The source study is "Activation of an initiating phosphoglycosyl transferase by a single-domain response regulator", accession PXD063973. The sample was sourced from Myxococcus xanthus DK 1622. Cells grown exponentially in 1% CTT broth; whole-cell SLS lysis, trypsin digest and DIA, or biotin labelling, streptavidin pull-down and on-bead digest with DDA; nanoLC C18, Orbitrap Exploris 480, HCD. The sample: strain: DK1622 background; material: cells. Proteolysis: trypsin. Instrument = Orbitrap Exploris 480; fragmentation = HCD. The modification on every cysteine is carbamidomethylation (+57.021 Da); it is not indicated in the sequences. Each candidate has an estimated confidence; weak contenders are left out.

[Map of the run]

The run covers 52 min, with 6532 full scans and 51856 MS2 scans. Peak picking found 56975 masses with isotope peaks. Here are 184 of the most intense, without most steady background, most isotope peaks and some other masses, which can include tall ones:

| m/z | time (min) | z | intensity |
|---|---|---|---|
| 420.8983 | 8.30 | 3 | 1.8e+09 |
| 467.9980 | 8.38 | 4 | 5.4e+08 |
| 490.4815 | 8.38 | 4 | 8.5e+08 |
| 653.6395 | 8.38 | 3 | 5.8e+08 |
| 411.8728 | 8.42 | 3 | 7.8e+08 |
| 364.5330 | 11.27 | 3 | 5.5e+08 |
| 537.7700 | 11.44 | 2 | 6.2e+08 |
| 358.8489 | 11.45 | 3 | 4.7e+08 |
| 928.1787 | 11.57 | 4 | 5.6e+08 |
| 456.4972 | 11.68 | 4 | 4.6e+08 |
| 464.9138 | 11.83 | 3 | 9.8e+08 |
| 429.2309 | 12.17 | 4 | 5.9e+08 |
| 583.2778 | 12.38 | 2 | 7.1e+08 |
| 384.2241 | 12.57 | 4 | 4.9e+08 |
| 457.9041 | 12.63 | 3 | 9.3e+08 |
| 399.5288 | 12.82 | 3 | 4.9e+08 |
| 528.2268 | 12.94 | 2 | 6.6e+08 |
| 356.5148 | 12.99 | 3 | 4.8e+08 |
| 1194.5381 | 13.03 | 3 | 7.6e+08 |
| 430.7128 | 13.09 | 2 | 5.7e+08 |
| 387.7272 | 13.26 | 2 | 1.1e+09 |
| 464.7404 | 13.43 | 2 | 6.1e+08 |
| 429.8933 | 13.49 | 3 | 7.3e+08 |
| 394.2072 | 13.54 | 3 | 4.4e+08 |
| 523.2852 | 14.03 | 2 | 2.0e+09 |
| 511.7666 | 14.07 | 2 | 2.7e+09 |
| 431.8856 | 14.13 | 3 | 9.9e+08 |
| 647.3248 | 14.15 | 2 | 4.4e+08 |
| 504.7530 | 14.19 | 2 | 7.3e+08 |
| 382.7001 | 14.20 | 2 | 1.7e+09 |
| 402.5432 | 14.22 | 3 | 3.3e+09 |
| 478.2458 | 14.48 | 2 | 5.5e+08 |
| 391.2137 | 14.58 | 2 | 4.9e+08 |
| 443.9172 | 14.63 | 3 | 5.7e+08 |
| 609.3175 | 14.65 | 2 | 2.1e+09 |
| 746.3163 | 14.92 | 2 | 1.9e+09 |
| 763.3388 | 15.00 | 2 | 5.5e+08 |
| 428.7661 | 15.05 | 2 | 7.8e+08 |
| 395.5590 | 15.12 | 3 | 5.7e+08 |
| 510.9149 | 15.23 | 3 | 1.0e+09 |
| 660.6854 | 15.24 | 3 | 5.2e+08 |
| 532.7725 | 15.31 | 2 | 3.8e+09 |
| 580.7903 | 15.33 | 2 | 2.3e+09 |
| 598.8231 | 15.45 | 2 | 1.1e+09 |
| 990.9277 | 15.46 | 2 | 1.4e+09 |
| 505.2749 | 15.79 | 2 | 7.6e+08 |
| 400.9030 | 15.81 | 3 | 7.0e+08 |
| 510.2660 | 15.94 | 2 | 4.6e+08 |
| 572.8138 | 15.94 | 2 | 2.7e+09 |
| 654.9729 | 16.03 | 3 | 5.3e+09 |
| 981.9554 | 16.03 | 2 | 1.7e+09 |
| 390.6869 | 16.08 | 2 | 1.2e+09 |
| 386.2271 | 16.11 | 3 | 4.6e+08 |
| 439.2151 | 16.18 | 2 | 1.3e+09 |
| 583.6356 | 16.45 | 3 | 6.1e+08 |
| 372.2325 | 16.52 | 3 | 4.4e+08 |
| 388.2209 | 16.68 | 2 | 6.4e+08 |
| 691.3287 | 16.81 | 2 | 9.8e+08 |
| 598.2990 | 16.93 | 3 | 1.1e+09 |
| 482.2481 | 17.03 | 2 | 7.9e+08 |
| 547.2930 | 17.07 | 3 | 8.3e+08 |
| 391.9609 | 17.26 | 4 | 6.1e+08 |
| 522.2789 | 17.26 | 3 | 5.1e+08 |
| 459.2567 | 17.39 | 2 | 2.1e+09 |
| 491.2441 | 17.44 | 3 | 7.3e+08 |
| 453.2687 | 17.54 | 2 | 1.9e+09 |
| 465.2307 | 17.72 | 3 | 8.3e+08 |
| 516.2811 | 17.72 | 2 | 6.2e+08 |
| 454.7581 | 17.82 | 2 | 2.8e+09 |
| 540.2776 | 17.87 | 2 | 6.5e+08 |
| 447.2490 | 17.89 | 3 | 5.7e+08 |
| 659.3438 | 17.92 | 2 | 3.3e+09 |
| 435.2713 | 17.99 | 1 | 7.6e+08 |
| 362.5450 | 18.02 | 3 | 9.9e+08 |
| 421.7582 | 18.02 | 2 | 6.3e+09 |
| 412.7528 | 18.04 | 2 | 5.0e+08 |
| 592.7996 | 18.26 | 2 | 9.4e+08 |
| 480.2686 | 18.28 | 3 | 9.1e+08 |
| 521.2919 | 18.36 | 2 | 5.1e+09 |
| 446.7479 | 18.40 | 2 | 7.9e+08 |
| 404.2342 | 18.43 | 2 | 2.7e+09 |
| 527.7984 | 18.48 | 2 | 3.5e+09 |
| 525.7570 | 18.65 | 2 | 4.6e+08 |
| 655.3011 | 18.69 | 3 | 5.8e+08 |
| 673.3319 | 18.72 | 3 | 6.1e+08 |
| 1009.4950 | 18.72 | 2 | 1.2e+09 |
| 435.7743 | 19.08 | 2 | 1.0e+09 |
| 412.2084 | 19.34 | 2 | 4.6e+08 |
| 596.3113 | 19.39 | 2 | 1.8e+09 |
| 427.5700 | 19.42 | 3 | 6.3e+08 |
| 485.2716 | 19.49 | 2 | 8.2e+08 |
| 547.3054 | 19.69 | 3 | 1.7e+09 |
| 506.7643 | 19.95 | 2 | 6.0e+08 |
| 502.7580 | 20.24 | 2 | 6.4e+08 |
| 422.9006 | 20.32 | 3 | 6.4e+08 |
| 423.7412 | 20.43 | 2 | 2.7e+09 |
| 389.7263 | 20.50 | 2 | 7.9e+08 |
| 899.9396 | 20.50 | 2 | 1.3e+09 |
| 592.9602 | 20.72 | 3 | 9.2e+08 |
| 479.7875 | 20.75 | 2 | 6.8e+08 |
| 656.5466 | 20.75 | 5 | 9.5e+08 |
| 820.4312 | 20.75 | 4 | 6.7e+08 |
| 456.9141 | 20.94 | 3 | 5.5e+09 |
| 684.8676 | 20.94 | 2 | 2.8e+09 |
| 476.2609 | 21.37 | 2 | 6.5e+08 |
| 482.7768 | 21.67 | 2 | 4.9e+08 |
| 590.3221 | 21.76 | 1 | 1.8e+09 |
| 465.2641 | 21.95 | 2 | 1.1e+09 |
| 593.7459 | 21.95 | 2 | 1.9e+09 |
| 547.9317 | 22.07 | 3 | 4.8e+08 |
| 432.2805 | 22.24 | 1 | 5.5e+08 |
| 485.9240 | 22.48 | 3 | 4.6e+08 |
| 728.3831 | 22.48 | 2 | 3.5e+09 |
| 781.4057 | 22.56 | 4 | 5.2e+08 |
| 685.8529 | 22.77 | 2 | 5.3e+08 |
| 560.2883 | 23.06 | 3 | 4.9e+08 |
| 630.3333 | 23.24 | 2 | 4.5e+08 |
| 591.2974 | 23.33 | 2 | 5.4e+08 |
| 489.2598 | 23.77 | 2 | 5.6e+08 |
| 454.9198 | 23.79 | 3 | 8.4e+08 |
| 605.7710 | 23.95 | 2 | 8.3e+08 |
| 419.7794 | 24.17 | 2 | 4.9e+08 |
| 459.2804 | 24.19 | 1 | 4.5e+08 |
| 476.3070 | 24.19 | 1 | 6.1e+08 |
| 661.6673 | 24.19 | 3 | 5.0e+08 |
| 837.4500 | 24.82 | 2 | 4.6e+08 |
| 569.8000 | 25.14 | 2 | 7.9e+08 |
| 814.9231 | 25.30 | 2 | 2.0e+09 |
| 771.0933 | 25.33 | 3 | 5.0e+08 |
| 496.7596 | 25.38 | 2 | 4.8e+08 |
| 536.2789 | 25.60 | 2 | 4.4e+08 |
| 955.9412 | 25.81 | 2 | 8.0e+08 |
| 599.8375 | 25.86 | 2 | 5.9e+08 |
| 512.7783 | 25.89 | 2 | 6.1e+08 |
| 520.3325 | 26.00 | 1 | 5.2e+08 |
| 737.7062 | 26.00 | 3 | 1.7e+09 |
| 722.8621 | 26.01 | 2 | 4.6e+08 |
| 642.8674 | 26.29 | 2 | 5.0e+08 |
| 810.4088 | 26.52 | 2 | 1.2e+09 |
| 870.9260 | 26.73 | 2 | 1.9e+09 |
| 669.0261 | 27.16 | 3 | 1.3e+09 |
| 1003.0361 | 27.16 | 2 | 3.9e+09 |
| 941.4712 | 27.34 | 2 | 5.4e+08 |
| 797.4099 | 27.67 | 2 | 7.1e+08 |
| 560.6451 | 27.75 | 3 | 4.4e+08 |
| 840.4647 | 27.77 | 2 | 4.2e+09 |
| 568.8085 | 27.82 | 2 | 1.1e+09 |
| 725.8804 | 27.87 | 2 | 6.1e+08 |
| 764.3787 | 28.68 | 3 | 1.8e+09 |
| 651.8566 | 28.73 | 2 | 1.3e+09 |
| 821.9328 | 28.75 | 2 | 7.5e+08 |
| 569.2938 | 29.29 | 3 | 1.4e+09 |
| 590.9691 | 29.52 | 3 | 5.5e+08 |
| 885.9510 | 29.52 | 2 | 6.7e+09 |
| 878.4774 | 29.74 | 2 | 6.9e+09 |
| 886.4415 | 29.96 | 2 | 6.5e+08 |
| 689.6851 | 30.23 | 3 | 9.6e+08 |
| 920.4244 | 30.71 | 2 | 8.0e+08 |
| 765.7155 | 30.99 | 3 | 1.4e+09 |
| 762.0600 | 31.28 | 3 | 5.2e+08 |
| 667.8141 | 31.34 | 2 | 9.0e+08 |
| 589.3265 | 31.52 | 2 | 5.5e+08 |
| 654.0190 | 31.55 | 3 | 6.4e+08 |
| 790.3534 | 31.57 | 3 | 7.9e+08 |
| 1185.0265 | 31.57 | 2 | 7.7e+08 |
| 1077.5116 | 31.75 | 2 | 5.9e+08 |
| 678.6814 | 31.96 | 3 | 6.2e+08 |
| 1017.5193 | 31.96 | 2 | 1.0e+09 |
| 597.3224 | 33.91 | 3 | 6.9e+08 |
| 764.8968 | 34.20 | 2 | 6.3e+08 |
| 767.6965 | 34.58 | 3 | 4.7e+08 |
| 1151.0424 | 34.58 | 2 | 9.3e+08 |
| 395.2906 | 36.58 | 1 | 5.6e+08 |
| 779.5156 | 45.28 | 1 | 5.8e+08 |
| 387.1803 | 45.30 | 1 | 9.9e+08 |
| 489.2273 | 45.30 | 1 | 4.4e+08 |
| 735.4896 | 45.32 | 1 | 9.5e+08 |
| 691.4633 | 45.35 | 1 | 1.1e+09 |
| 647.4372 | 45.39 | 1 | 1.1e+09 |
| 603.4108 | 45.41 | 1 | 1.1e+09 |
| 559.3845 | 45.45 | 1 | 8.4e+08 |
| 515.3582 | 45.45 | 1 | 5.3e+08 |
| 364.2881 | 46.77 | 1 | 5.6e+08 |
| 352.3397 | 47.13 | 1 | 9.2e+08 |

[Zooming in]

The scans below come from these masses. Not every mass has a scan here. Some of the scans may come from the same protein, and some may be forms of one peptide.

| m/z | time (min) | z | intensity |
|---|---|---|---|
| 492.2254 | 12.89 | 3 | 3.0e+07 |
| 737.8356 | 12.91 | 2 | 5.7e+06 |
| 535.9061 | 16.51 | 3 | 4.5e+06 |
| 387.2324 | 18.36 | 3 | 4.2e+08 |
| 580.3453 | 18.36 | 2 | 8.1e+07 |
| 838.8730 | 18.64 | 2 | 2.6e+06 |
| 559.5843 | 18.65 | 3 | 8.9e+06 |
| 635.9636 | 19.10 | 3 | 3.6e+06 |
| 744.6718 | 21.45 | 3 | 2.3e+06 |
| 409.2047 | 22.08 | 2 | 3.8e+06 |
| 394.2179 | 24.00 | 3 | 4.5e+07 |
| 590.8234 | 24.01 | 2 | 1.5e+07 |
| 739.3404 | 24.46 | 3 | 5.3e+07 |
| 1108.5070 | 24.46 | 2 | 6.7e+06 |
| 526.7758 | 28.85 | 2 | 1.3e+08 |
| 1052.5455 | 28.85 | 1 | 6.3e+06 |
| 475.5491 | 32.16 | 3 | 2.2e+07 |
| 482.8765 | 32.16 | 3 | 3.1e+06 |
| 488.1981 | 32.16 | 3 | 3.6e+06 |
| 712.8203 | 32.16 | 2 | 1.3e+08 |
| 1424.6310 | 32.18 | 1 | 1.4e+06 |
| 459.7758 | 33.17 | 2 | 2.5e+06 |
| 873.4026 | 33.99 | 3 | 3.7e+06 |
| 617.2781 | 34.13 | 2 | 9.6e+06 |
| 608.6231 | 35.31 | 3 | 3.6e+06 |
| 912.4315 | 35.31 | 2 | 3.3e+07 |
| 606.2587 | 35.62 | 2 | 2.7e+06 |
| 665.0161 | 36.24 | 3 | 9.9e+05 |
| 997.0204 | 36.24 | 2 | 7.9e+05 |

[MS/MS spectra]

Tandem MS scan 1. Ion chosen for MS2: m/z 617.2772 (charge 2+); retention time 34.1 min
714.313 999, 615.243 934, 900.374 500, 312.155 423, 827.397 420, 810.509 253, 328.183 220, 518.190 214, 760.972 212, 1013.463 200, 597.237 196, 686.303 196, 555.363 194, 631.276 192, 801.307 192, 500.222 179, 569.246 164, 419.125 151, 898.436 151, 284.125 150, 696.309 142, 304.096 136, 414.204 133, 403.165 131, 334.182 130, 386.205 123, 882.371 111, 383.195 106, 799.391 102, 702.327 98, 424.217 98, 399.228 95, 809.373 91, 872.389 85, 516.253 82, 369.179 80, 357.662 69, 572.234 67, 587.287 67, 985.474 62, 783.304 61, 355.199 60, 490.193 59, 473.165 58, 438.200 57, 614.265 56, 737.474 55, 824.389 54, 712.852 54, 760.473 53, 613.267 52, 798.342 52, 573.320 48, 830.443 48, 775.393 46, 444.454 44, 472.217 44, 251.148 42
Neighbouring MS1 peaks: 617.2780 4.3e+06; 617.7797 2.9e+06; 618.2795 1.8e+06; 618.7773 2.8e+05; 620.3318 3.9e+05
Possible identities:
1. GEPVDGMDVLAM, 75%
Assigned peaks:
- 284.125: b3
- 334.182: y3
- 355.199: a4
- 383.195: b4
- 783.304: b8-H2O
- 801.307: b8
- 872.389: a9
- 882.371: b9-H2O
- 900.374: b9
- 985.474: a10
- 1013.463: b10

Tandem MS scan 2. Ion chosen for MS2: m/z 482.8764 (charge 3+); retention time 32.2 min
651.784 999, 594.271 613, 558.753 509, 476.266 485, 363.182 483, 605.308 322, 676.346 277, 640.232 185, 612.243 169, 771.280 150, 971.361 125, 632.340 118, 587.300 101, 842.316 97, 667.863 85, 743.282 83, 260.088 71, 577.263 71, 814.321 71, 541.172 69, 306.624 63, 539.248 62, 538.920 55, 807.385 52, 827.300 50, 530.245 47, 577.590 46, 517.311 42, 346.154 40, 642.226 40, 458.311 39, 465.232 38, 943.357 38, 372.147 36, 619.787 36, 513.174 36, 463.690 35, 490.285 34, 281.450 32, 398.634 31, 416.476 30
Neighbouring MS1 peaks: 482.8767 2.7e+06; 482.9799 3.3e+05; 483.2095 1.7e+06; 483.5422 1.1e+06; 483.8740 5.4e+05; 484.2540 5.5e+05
Possible identities: unassigned

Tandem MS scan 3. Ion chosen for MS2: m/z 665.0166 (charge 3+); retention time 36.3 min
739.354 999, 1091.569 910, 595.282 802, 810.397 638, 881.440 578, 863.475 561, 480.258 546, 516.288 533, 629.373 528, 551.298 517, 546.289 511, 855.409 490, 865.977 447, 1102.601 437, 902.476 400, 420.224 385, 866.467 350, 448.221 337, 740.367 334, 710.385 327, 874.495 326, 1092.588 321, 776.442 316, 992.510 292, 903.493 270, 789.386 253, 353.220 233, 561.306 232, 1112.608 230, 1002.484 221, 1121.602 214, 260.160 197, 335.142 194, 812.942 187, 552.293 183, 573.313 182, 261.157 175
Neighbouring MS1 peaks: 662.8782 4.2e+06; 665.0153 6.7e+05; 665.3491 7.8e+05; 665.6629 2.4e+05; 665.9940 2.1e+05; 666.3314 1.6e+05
Possible identities:
1. GGYGIVGGQIPLAAGMAFASR, 90%
Assigned peaks:
- 353.220: int. PLAA
- 420.224: a5
- 448.221: b5
- 480.258: y4
- 546.289: y11++
- 551.298: y5
- 739.354: y7
- 789.386: b9
- 810.397: y8
- 881.440: y9
- 902.476: b10
- 1091.569: y11
- 1112.608: b12

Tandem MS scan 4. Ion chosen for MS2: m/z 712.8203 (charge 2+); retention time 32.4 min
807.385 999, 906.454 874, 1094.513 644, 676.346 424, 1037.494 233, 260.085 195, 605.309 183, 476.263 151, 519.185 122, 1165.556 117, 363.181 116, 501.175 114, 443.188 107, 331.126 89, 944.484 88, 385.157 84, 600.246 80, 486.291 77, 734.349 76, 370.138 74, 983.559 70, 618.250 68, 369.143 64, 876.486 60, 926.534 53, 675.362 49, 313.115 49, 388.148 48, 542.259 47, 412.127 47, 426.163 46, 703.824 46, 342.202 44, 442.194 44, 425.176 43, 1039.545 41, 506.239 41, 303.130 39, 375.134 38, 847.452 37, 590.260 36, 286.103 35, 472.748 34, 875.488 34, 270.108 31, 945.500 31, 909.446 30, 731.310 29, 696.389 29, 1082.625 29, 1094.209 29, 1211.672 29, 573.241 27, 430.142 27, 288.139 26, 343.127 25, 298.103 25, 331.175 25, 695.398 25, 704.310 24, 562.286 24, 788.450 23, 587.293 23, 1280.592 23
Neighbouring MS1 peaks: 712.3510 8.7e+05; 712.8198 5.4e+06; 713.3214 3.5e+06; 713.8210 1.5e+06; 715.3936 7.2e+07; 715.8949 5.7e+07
Possible identities:
1. GSDAGMVMAELMGR, 99%
Assigned peaks:
- 260.085: b3
- 288.139: int. GMV
- 303.130: a4
- 313.115: b4-H2O
- 331.126: b4
- 363.181: y3
- 370.138: b5-H2O
- 375.134: int. DAGM
- 388.148: b5
- 476.263: y4
- 501.175: b6-H2O
- 519.185: b6
- 587.293: y5-H2O
- 590.260: a7
- 600.246: b7-H2O
- 605.309: y5
- 618.250: b7
- 676.346: y6
- 703.824: prec-H2O++
- 704.310: prec-NH3++
- 807.385: y7
- 906.454: y8
- 1037.494: y9
- 1094.513: y10
- 1165.556: y11
- 1280.592: y12

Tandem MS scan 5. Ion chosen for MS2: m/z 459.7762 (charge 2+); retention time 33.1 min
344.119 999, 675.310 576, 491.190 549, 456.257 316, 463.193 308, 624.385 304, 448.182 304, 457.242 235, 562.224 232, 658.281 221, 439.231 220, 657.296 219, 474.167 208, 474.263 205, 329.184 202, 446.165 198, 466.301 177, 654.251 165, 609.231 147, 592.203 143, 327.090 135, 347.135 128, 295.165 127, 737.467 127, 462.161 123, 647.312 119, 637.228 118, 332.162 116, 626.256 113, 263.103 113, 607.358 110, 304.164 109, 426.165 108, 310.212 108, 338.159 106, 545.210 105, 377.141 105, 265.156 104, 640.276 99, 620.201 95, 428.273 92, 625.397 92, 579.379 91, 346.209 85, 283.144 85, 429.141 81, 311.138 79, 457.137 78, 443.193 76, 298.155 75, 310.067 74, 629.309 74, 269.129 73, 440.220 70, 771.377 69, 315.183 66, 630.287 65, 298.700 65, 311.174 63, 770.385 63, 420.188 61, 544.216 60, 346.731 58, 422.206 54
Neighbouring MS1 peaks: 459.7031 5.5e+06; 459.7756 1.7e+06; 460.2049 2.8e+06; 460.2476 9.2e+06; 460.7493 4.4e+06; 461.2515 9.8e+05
Possible identities: no peptide assigned

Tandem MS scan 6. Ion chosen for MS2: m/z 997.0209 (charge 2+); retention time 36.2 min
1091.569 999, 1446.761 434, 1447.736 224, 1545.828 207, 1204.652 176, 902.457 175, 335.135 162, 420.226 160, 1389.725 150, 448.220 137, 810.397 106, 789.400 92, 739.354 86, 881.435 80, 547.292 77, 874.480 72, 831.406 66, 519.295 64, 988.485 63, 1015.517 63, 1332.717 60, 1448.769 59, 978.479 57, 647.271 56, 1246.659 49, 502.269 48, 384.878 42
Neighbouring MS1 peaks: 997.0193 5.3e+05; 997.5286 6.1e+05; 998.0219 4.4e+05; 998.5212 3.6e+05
The same neutral mass as scan 3, at another charge and at about the same time. Shared peaks include that scan's b5, b9, y7, y8, y9 and y11.
Possible identities:
1. GGYGIVGGQIPLAAGMAFASR, 99%
Assigned peaks:
- 335.135: b4
- 420.226: a5
- 448.220: b5
- 519.295: a6
- 547.292: b6
- 739.354: y7
- 789.400: b9
- 810.397: y8
- 881.435: y9
- 1091.569: y11
- 1204.652: y12
- 1332.717: y13
- 1389.725: y14
- 1446.761: y15
- 1545.828: y16

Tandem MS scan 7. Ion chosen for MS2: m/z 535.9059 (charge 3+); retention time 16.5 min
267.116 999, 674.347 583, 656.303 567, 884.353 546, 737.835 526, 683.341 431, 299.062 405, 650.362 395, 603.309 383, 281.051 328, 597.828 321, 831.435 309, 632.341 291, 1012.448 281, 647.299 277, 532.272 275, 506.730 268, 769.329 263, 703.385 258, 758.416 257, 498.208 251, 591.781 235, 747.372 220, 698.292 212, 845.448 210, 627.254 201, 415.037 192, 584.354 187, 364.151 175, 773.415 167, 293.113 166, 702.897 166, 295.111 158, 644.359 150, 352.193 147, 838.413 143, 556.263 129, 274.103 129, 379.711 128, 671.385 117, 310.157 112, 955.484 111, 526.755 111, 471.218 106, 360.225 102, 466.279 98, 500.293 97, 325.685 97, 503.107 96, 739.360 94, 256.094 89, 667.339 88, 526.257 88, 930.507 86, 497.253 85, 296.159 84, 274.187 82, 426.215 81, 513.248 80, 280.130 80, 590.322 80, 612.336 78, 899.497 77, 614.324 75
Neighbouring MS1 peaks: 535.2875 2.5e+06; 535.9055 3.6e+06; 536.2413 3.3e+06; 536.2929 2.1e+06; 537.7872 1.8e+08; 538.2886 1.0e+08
Possible identities:
1. MYEAVKDAAEYCR, 99%
Assigned peaks:
- 267.116: a2
- 295.111: b2
- 364.151: int. YEA
- 498.208: y3
- 506.730: y8++
- 556.263: y9++
- 591.781: y10++
- 627.254: y4
- 647.299: y11-H2O++
- 656.303: y11++
- 698.292: y5
- 737.835: y12++
- 769.329: y6
- 884.353: y7
- 1012.448: y8

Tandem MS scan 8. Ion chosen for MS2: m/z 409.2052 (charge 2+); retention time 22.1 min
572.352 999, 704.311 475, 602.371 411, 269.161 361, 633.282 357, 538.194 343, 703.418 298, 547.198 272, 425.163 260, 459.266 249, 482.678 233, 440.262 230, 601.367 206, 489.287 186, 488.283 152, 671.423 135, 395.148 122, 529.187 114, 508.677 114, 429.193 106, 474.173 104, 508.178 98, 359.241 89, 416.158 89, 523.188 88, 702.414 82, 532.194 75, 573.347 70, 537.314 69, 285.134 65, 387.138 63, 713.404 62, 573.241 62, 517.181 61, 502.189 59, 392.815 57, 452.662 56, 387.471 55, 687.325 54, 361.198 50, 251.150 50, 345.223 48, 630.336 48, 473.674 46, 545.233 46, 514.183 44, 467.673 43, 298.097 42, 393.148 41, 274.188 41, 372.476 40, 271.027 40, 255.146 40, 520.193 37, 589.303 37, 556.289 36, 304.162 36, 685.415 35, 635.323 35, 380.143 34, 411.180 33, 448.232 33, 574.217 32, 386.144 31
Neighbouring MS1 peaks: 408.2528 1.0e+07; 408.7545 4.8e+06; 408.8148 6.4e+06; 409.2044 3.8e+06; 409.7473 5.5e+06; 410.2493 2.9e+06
Possible identities:
1. IAGFCHL, 95%
Assigned peaks:
- 251.150: y2-H2O
- 269.161: y2
- 411.180: y3-H2O
- 429.193: y3
- 633.282: y5
- 704.311: y6

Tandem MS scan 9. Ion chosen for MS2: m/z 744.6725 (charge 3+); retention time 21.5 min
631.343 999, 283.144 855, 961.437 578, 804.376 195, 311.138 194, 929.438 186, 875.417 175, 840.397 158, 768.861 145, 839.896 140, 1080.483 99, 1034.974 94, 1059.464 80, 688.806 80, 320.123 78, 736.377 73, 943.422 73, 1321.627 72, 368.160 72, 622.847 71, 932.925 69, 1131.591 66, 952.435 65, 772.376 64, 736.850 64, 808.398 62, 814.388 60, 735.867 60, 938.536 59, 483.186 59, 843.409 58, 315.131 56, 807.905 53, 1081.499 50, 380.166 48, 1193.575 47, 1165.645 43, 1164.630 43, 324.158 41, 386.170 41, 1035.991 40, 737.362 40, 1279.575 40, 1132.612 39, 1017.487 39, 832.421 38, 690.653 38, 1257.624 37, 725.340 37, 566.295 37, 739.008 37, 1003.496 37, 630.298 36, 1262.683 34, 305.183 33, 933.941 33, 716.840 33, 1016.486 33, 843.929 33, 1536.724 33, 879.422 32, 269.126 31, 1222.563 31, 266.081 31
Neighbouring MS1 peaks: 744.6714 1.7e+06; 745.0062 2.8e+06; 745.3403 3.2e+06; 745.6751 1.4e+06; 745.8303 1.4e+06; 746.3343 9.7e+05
Possible identities:
1. YFGDAAASQGALHETFNM[+15.9949]ASK, 99%
Assigned peaks:
- 283.144: a2
- 305.183: y3
- 311.138: b2
- 315.131: int. GDAA
- 320.123: int. FGD
- 368.160: b3
- 483.186: b4
- 716.840: y13-NH3++
- 725.340: y13++
- 739.008: prec-NH3+++
- 768.861: y14++
- 772.376: y15-CH4SO++
- 804.376: y15++
- 814.388: y7
- 839.896: y16++
- 840.397: y16++ 13C
- 875.417: y17++
- 879.422: y8-CH4SO
- 929.438: y19-CH4SO++
- 932.925: y18++
- 943.422: y8
- 952.435: y19-H2O++
- 961.437: y19++
- 1016.486: y9-CH4SO
- 1017.487: y9-CH4SO 13C
- 1034.974: y20++
- 1080.483: y9
- 1193.575: y10
- 1257.624: y12-CH4SO
- 1321.627: y12
- 1536.724: y14

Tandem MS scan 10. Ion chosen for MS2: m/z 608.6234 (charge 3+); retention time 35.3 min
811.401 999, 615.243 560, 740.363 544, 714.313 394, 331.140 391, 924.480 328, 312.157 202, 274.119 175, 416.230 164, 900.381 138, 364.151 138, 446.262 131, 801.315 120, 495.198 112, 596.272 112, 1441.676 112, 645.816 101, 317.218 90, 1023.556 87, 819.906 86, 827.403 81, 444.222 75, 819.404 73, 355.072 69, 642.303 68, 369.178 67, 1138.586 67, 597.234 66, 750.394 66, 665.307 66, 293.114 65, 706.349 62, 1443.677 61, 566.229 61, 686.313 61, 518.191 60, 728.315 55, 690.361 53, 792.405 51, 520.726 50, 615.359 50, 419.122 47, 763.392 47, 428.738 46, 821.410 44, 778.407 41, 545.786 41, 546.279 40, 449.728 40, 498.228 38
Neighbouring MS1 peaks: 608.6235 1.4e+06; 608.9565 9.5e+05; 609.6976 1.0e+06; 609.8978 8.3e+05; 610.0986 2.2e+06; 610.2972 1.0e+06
Possible identities:
1. GEPVDGMDVLAMYEAVK, 99%
Assigned peaks:
- 293.114: int. YE
- 312.157: int. PVD
- 317.218: y3
- 364.151: int. YEA
- 369.178: int. PVDG
- 419.122: int. DGMD
- 446.262: y4
- 498.228: b5
- 615.243: int. PVDGMD
- 740.363: y6
- 801.315: b8
- 811.401: y7
- 819.404: y15++
- 819.906: y15++ 13C
- 900.381: b9
- 924.480: y8
- 1023.556: y9
- 1138.586: y10
- 1441.676: y13

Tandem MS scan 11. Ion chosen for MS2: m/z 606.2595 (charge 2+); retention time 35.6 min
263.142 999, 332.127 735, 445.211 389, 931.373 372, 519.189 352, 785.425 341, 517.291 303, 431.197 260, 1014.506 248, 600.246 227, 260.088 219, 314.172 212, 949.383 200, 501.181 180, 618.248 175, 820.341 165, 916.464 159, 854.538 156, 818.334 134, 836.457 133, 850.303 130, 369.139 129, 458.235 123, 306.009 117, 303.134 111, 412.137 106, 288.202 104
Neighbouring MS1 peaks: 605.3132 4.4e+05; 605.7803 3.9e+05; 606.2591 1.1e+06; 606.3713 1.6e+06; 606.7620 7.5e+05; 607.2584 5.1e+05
Relative to scan 4, the neutral mass is about 213.12 Da lighter. Recurring here: scan 4's b3, b6 and b7. Shifted by that mass: that scan's y4 to 263.142 (y2 here).
Possible identities:
1. GSDAGMVMAELM, 85%
Assigned peaks:
- 260.088: b3
- 263.142: y2
- 314.172: int. AEL
- 332.127: int. MAE
- 431.197: int. VMAE
- 445.211: y4-H2O
- 501.181: b6-H2O
- 519.189: b6
- 600.246: b7-H2O
- 618.248: b7
- 820.341: b9
- 931.373: b10-H2O
- 949.383: b10

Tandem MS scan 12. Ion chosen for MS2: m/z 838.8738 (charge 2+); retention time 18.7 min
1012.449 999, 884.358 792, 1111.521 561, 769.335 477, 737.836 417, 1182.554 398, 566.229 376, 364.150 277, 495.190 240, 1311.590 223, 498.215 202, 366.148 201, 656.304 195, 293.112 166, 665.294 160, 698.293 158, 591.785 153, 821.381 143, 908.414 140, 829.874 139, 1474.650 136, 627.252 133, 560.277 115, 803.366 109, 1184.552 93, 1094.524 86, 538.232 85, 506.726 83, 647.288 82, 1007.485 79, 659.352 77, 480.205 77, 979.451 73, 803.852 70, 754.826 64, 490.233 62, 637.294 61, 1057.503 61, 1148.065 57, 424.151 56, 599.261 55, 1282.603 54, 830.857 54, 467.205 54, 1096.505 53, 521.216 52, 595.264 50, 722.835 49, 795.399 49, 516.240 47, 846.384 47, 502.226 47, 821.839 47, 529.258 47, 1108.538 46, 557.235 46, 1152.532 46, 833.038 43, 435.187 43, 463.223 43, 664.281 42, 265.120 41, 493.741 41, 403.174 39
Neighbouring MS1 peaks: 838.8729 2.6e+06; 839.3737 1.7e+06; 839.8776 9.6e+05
Against scan 7, the neutral mass is about 71.04 Da heavier. The peaks in common include that scan's y5, y6, y7, y8, y8++, y10++, y11++ and y12++. Shifted by that mass: scan 7's b2 to 366.148 (b3 here).
Possible identities:
1. AMYEAVKDAAEYCR, 99%
Assigned peaks:
- 265.120: int. YE-CO
- 293.112: int. YE
- 364.150: int. YEA
- 366.148: b3
- 424.151: int. MYE
- 435.187: int. AAEY
- 463.223: int. YEAV
- 480.205: y3-H2O
- 490.233: b9++
- 495.190: b4
- 498.215: y3
- 506.726: y8++
- 538.232: a5
- 566.229: b5
- 591.785: y10++
- 627.252: y4
- 647.288: b6-H2O
- 656.304: y11++
- 665.294: b6
- 698.293: y5
- 737.836: y12++
- 769.335: y6
- 803.366: y13++
- 829.874: prec-H2O++
- 884.358: y7
- 908.414: b8
- 979.451: b9
- 1012.449: y8
- 1111.521: y9
- 1182.554: y10
- 1311.590: y11
- 1474.650: y12

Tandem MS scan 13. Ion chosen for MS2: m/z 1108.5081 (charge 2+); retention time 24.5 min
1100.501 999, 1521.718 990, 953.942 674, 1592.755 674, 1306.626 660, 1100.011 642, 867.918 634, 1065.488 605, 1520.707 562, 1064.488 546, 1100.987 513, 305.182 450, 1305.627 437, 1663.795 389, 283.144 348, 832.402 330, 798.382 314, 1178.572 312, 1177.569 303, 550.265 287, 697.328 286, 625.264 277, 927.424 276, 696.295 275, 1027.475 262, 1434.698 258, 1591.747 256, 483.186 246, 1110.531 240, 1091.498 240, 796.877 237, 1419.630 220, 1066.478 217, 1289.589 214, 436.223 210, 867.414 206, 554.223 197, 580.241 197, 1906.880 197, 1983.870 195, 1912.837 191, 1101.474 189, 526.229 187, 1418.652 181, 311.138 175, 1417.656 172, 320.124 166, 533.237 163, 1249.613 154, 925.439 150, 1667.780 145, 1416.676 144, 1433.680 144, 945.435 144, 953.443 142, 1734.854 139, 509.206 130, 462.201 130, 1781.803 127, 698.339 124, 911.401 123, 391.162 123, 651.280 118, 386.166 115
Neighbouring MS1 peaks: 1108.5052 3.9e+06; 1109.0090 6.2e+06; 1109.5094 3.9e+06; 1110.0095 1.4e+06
Against scan 9, this peptide measures about 15.99 Da lighter. Recurring here: that scan's b2, b4 and y3. Shifted by that mass: scan 9's y7 to 798.382, y8 to 927.424, y9 to 1064.488, y10 to 1177.569, y12 to 1305.627.
Possible identities:
1. YFGDAAASQGALHETFNMASK, 99%
Assigned peaks:
- 283.144: a2
- 305.182: y3
- 311.138: b2
- 320.124: int. FGD
- 391.162: int. FGDA
- 436.223: y4
- 483.186: b4
- 526.229: a5
- 533.237: y5-NH3
- 550.265: y5
- 554.223: b5
- 625.264: b6
- 696.295: b7
- 697.328: y6
- 798.382: y7
- 867.414: y17++
- 911.401: b9
- 927.424: y8
- 953.443: y19++
- 1064.488: y9
- 1065.488: y9 13C
- 1100.011: prec-NH3++
- 1177.569: y10
- 1178.572: y10 13C
- 1289.589: b13
- 1305.627: y12
- 1306.626: y12 13C
- 1416.676: y13-NH3
- 1418.652: b14
- 1433.680: y13
- 1520.707: y14
- 1521.718: y14 13C
- 1591.747: y15

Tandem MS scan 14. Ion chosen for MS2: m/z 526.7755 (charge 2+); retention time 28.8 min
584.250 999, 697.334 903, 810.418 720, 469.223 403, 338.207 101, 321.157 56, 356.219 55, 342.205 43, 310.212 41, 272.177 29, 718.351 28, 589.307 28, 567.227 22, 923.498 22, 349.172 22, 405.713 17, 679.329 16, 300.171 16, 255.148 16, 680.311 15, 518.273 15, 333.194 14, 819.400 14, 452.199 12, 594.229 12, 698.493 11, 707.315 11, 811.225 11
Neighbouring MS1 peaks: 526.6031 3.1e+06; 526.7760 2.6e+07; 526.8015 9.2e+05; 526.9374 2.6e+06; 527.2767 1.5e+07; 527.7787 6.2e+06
Possible identities:
1. ELLLDMYR, 99%
Assigned peaks:
- 321.157: y2-NH3
- 338.207: b3-H2O
- 342.205: int. LLD
- 349.172: y5++
- 356.219: b3
- 405.713: y6++
- 452.199: y3-NH3
- 469.223: y3
- 567.227: y4-NH3
- 584.250: y4
- 679.329: y5-H2O
- 680.311: y5-NH3
- 697.334: y5
- 810.418: y6
- 923.498: y7

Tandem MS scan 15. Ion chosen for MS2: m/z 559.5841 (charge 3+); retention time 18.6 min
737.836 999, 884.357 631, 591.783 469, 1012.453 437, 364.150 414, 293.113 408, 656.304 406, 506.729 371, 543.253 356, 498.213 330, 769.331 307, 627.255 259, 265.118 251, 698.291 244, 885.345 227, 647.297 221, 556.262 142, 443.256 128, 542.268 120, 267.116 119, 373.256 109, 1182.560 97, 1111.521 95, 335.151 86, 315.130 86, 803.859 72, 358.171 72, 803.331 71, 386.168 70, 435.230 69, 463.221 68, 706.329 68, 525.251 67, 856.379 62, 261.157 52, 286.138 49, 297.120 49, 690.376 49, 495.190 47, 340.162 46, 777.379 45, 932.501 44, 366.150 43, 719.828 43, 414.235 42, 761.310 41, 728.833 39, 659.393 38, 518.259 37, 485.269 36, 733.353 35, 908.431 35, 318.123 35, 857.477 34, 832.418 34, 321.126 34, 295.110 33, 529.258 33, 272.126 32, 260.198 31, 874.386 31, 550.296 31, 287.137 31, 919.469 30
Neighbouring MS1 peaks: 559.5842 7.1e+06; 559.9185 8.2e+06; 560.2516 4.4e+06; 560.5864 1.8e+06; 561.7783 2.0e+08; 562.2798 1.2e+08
Same neutral mass as scan 12, at another charge and at about the same time. Recurring here: scan 12's y7, y8, y8++, y9, y10, y10++, y11++ and y12++.
Possible identities:
1. AMYEAVKDAAEYCR, 99%
Assigned peaks:
- 265.118: int. YE-CO
- 267.116: int. MY-CO
- 272.126: int. AAE
- 293.113: int. YE
- 295.110: int. MY
- 318.123: y2-NH3
- 335.151: y2
- 364.150: int. YEA
- 366.150: b3
- 414.235: int. AVKD
- 463.221: int. YEAV
- 495.190: b4
- 498.213: y3
- 506.729: y8++
- 556.262: y9++
- 591.783: y10++
- 627.255: y4
- 656.304: y11++
- 698.291: y5
- 728.833: y12-H2O++
- 737.836: y12++
- 769.331: y6
- 884.357: y7
- 1012.453: y8
- 1111.521: y9
- 1182.560: y10

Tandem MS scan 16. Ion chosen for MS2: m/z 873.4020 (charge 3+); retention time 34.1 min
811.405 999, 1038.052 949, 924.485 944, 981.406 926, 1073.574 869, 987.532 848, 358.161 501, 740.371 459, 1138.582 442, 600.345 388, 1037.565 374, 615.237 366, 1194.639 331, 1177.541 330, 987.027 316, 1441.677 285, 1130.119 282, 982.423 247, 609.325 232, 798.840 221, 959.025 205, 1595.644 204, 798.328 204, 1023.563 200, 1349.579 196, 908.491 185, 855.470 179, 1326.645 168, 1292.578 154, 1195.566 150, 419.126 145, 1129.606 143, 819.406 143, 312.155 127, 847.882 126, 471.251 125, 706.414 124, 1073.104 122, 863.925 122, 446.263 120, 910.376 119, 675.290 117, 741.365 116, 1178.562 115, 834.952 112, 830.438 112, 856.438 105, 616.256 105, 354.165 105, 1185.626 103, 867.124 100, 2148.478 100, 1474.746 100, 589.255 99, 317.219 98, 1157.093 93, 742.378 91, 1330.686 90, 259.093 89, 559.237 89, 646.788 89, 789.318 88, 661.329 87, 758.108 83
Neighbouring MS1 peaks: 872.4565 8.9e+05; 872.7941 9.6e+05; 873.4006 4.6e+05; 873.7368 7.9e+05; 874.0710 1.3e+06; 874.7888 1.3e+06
Relative to scan 10, this peptide measures about 794.34 Da heavier. Recurring here: scan 10's y4, y6, y7, y8, y9, y10, y13 and y15++. Moved by the same mass: scan 10's b5 to 1292.578 (b12 here), b8 to 1595.644 (b15 here).
Possible identities:
1. ASAYDMRGEPVDGMDVLAMYEAVK, 99%
Assigned peaks:
- 312.155: int. PVD
- 317.219: y3
- 419.126: int. DGMD
- 446.263: y4
- 609.325: y5
- 646.788: b12++
- 675.290: b13++
- 740.371: y6
- 789.318: b15-H2O++
- 798.328: b15++
- 811.405: y7
- 819.406: y15++
- 924.485: y8
- 981.406: b9
- 1023.563: y9
- 1138.582: y10
- 1177.541: b11
- 1292.578: b12
- 1326.645: y12
- 1349.579: b13
- 1441.677: y13
- 1595.644: b15

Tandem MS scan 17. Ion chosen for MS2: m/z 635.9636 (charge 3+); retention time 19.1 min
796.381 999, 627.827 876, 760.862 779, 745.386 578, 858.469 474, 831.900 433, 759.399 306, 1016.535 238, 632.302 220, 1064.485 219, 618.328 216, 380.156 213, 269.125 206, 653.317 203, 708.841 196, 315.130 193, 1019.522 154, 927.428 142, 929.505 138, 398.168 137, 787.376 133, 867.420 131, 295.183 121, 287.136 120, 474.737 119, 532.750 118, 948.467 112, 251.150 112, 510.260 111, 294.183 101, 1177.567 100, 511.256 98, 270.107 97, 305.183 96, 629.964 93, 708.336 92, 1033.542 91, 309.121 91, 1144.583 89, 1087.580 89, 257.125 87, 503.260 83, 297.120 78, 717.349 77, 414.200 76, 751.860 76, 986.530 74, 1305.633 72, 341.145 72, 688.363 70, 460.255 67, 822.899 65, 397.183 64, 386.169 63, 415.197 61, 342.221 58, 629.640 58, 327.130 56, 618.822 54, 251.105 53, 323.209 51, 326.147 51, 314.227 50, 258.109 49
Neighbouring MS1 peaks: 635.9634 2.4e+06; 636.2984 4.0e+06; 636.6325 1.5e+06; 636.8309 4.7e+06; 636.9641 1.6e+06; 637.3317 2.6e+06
Relative to scan 13, this peptide measures about 310.13 Da lighter. Shared peaks include that scan's y3, y8, y9, y10, y12 and y17++. Moved by the same mass: that scan's b6 to 315.130 (b4 here), b7 to 386.169 (b5 here).
Possible identities:
1. GDAAASQGALHETFNMASK, 99%
Assigned peaks:
- 251.150: int. LH
- 257.125: int. QGA
- 258.109: int. DAA
- 287.136: a4
- 297.120: b4-H2O
- 305.183: y3
- 315.130: b4
- 386.169: b5
- 532.750: y9++
- 629.964: prec-H2O+++
- 653.317: y12++
- 708.336: y13-H2O++
- 708.841: y13-NH3++
- 717.349: y13++
- 751.860: y14-H2O++
- 760.862: y14++
- 787.376: y15-H2O++
- 796.381: y15++
- 822.899: y16-H2O++
- 831.900: y16++
- 867.420: y17++
- 927.428: y8
- 1064.485: y9
- 1177.567: y10
- 1305.633: y12

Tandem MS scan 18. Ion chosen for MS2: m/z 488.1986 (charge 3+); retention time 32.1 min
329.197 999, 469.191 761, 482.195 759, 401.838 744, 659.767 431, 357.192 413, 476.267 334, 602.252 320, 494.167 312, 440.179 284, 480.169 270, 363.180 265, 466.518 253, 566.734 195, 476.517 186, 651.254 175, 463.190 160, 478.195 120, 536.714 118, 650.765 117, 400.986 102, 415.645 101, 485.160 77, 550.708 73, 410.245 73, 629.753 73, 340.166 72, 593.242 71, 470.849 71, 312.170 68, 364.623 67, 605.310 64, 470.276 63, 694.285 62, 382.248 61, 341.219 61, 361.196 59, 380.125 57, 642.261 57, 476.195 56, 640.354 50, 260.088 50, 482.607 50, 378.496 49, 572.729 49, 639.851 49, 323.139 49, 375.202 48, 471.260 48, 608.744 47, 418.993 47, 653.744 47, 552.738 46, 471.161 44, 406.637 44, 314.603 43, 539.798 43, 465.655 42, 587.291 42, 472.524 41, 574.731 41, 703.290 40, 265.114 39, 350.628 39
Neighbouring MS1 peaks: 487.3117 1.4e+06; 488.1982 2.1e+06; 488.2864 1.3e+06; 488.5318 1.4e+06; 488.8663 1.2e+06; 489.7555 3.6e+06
Possible identities:
1. GSDAGMVMAELMGR and a calcium ion in place of two protons (+37.947 Da), position not fixed by the fragments, 40%
Assigned peaks:
- 260.088: b3
- 363.180: y3
- 401.838: y11+++
- 440.179: y12+++
- 469.191: y13+++
- 476.267: y4
- 482.195: prec-H2O+++
- 566.734: y10++
- 593.242: y11-H2O++
- 602.252: y11++
- 650.765: y12-H2O++
- 651.254: y12-NH3++
- 659.767: y12++

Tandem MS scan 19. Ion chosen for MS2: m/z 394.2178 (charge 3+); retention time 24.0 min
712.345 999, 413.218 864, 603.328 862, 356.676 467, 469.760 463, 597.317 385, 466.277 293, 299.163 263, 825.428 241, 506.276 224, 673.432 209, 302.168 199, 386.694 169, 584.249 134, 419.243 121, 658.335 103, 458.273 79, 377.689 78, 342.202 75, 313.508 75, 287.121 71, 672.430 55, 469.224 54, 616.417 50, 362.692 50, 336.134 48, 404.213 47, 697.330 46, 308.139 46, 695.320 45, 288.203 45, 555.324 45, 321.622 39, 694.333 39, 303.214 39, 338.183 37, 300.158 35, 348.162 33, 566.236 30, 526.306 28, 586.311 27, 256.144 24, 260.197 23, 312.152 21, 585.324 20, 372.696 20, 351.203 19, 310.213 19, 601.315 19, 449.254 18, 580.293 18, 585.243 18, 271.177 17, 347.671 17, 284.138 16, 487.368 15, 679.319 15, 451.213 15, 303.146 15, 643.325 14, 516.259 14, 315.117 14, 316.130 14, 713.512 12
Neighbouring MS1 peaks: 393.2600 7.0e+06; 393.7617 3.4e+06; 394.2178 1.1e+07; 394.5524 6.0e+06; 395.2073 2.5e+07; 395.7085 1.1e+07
Relative to scan 14, the neutral mass is about 128.10 Da heavier. Shifted by that mass, divided by the ion's charge: scan 14's y3 to 597.317 (y4 here), y4 to 712.345 (y5 here), y5 to 825.428 (y6 here), y5++ to 413.218 (y6++ here), y6++ to 469.760 (y7++ here).
Possible identities:
1. ELLLDMYRK, 99%
Assigned peaks:
- 299.163: y4++
- 303.214: y2
- 313.508: y7+++
- 342.202: int. LLD
- 347.671: y5-H2O++
- 348.162: y5-NH3++
- 351.203: y8+++
- 356.676: y5++
- 404.213: y6-H2O++
- 413.218: y6++
- 449.254: y3-NH3
- 451.213: int. MYR
- 466.277: y3
- 469.760: y7++
- 526.306: y8++
- 566.236: int. DMYR
- 580.293: y4-NH3
- 597.317: y4
- 694.333: y5-H2O
- 695.320: y5-NH3
- 712.345: y5
- 825.428: y6

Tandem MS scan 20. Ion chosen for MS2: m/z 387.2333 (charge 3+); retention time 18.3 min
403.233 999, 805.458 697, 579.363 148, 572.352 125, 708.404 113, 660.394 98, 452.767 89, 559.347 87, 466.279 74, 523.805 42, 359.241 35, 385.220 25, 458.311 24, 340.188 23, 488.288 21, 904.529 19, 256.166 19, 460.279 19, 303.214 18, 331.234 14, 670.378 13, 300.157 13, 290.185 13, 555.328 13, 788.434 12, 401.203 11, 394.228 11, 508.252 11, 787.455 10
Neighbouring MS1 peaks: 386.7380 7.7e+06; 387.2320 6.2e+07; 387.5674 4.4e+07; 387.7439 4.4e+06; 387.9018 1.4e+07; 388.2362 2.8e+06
Possible identities:
1. IAAVPEIYKR, 99%
Assigned peaks:
- 256.166: b3
- 290.185: y4++
- 303.214: y2
- 340.188: int. PEI
- 394.228: y6-H2O++
- 403.233: y6++
- 452.767: y7++
- 466.279: y3
- 488.288: y8++
- 523.805: y9++
- 579.363: y4
- 708.404: y5
- 787.455: y6-H2O
- 788.434: y6-NH3
- 805.458: y6
- 904.529: y7

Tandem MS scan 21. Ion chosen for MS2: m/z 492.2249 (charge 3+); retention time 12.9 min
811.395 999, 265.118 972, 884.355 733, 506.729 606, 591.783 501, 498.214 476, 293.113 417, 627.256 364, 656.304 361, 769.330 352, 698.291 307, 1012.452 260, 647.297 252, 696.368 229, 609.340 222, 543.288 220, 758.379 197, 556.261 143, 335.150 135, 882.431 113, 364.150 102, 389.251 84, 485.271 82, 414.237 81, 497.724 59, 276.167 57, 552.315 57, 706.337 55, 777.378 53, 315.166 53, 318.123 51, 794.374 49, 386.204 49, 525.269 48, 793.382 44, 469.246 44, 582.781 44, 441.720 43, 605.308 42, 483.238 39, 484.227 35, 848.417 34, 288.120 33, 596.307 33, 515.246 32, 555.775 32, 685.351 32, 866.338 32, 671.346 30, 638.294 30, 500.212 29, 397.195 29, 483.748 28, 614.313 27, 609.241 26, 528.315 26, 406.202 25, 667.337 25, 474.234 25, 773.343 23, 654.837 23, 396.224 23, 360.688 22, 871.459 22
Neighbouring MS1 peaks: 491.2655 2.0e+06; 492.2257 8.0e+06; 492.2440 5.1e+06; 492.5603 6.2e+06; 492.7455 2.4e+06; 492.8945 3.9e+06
Relative to scan 7, the neutral mass is about 131.04 Da lighter. The peaks in common include that scan's y5, y6, y7, y8, y8++, y9++, y10++ and y11++.
Possible identities:
1. YEAVKDAAEYCR, 99%
Assigned peaks:
- 265.118: a2
- 293.113: b2
- 315.166: int. KDA
- 318.123: y2-NH3
- 335.150: y2
- 364.150: b3
- 386.204: int. KDAA
- 414.237: int. AVKD
- 497.724: y8-H2O++
- 498.214: y3
- 506.729: y8++
- 556.261: y9++
- 582.781: y10-H2O++
- 591.783: y10++
- 609.241: y4-H2O
- 627.256: y4
- 647.297: y11-H2O++
- 656.304: y11++
- 698.291: y5
- 706.337: b6
- 769.330: y6
- 777.378: b7
- 848.417: b8
- 866.338: y7-H2O
- 884.355: y7
- 1012.452: y8

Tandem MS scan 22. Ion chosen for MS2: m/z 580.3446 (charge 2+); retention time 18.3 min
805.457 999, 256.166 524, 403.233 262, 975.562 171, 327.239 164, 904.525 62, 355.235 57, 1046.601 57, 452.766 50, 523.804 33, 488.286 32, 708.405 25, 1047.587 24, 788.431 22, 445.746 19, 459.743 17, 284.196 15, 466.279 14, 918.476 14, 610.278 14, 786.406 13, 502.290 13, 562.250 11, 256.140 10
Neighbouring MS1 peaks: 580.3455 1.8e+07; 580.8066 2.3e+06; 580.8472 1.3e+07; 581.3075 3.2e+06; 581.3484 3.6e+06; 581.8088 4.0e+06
Same neutral mass as scan 20, at another charge and at about the same time. Recurring here: scan 20's y3, y5, y6, y6++, y7, y7++, y8++ and y9++.
Possible identities:
1. IAAVPEIYKR, 99%
Assigned peaks:
- 256.166: b3
- 327.239: a4
- 355.235: b4
- 403.233: y6++
- 452.766: y7++
- 466.279: y3
- 488.286: y8++
- 523.804: y9++
- 708.405: y5
- 788.431: y6-NH3
- 805.457: y6
- 904.525: y7
- 975.562: y8
- 1046.601: y9

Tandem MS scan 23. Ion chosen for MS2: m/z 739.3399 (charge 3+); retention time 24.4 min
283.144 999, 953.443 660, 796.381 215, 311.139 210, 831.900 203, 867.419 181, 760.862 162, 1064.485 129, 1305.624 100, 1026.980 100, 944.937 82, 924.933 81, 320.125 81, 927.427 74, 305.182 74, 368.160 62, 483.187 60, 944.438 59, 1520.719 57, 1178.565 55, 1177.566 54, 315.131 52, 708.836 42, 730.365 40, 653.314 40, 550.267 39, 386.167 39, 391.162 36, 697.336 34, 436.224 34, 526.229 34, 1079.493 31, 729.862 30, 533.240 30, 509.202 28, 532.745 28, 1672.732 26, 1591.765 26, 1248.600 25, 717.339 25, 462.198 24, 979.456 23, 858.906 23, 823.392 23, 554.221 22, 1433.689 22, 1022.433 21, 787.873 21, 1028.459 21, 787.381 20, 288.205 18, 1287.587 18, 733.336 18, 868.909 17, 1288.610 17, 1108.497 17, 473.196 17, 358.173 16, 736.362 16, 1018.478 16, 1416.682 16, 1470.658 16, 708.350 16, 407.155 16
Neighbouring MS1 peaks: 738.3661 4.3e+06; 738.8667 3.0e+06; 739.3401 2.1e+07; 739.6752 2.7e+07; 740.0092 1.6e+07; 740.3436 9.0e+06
Same neutral mass as scan 13, in a different charge state and at about the same time. Shared peaks include that scan's y9, y10, y12, y13, y14, y15, y17++ and y19++.
Possible identities:
1. YFGDAAASQGALHETFNMASK, 99%
Assigned peaks:
- 283.144: a2
- 305.182: y3
- 311.139: b2
- 315.131: int. GDAA
- 320.125: int. FGD
- 358.173: int. AASQ
- 368.160: b3
- 391.162: int. FGDA
- 436.224: y4
- 483.187: b4
- 526.229: a5
- 532.745: y9++
- 533.240: y5-NH3
- 550.267: y5
- 554.221: b5
- 653.314: y12++
- 697.336: y6
- 708.350: y13-H2O++
- 708.836: y13-NH3++
- 717.339: y13++
- 733.336: prec-H2O+++
- 760.862: y14++
- 787.381: y15-H2O++
- 787.873: y15-NH3++
- 796.381: y15++
- 823.392: y16-NH3++
- 831.900: y16++
- 858.906: y17-NH3++
- 867.419: y17++
- 924.933: y18++
- 927.427: y8
- 944.438: y19-H2O++
- 944.937: y19-NH3++
- 953.443: y19++
- 1022.433: b11-NH3
- 1026.980: y20++
- 1064.485: y9
- 1177.566: y10
- 1178.565: y10 13C
- 1248.600: y11
- 1288.610: y12-NH3
- 1305.624: y12
- 1433.689: y13
- 1520.719: y14
- 1591.765: y15

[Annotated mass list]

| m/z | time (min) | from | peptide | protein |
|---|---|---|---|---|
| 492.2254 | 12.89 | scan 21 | YEAVKDAAEYCR | pdhA |
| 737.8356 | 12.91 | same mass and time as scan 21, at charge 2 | YEAVKDAAEYCR | pdhA |
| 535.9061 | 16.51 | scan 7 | MYEAVKDAAEYCR | pdhA |
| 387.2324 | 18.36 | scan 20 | IAAVPEIYKR | pdhA |
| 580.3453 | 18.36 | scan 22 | IAAVPEIYKR | pdhA |
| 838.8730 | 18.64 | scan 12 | AMYEAVKDAAEYCR | pdhA |
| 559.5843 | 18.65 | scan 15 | AMYEAVKDAAEYCR | pdhA |
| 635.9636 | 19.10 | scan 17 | GDAAASQGALHETFNMASK | pdhA |
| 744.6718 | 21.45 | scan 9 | YFGDAAASQGALHETFNM[+15.9949]ASK | pdhA |
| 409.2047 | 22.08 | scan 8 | IAGFCHL | pdhA |
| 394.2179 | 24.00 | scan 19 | ELLLDMYRK | pdhA |
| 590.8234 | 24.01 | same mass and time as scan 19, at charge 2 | ELLLDMYRK | pdhA |
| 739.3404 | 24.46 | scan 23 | YFGDAAASQGALHETFNMASK | pdhA |
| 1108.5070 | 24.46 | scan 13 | YFGDAAASQGALHETFNMASK | pdhA |
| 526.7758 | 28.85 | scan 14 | ELLLDMYR | pdhA |
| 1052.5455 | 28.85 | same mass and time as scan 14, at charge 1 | ELLLDMYR | pdhA |
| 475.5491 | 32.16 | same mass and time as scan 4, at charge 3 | GSDAGMVMAELMGR | pdhA |
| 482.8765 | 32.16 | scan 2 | no label | - |
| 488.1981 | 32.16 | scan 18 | GSDAGMVMAELMGR + a calcium ion in place of two protons (+37.947 Da) (site open) (only a guess) | pdhA, if the peptide is right |
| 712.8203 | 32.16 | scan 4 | GSDAGMVMAELMGR | pdhA |
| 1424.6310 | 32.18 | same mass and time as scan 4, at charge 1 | GSDAGMVMAELMGR | pdhA |
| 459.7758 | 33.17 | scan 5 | no label | - |
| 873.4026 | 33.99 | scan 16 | ASAYDMRGEPVDGMDVLAMYEAVK | pdhA |
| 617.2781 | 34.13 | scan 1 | GEPVDGMDVLAM (uncertain) | pdhA, if the peptide is right |
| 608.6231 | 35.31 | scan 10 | GEPVDGMDVLAMYEAVK | pdhA |
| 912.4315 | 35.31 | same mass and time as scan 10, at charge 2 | GEPVDGMDVLAMYEAVK | pdhA |
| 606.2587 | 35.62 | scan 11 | GSDAGMVMAELM | pdhA |
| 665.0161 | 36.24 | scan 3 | GGYGIVGGQIPLAAGMAFASR | pdhA |
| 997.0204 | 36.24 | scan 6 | GGYGIVGGQIPLAAGMAFASR | pdhA |

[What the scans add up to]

- Scans 3, 4, 6, 7, 8, 9, 10, 11, 12, 13, 14, 15, 16, 17, 19, 20, 21, 22 and 23: 14 peptides of Pyruvate dehydrogenase E1 component subunit alpha (pdhA, Q1D8Y8). These scans cover residues 24-32, 52-58, 93-106, 129-149, 160-180 and 203-243 of its 389 residues. Scans 1 and 18 may belong here too.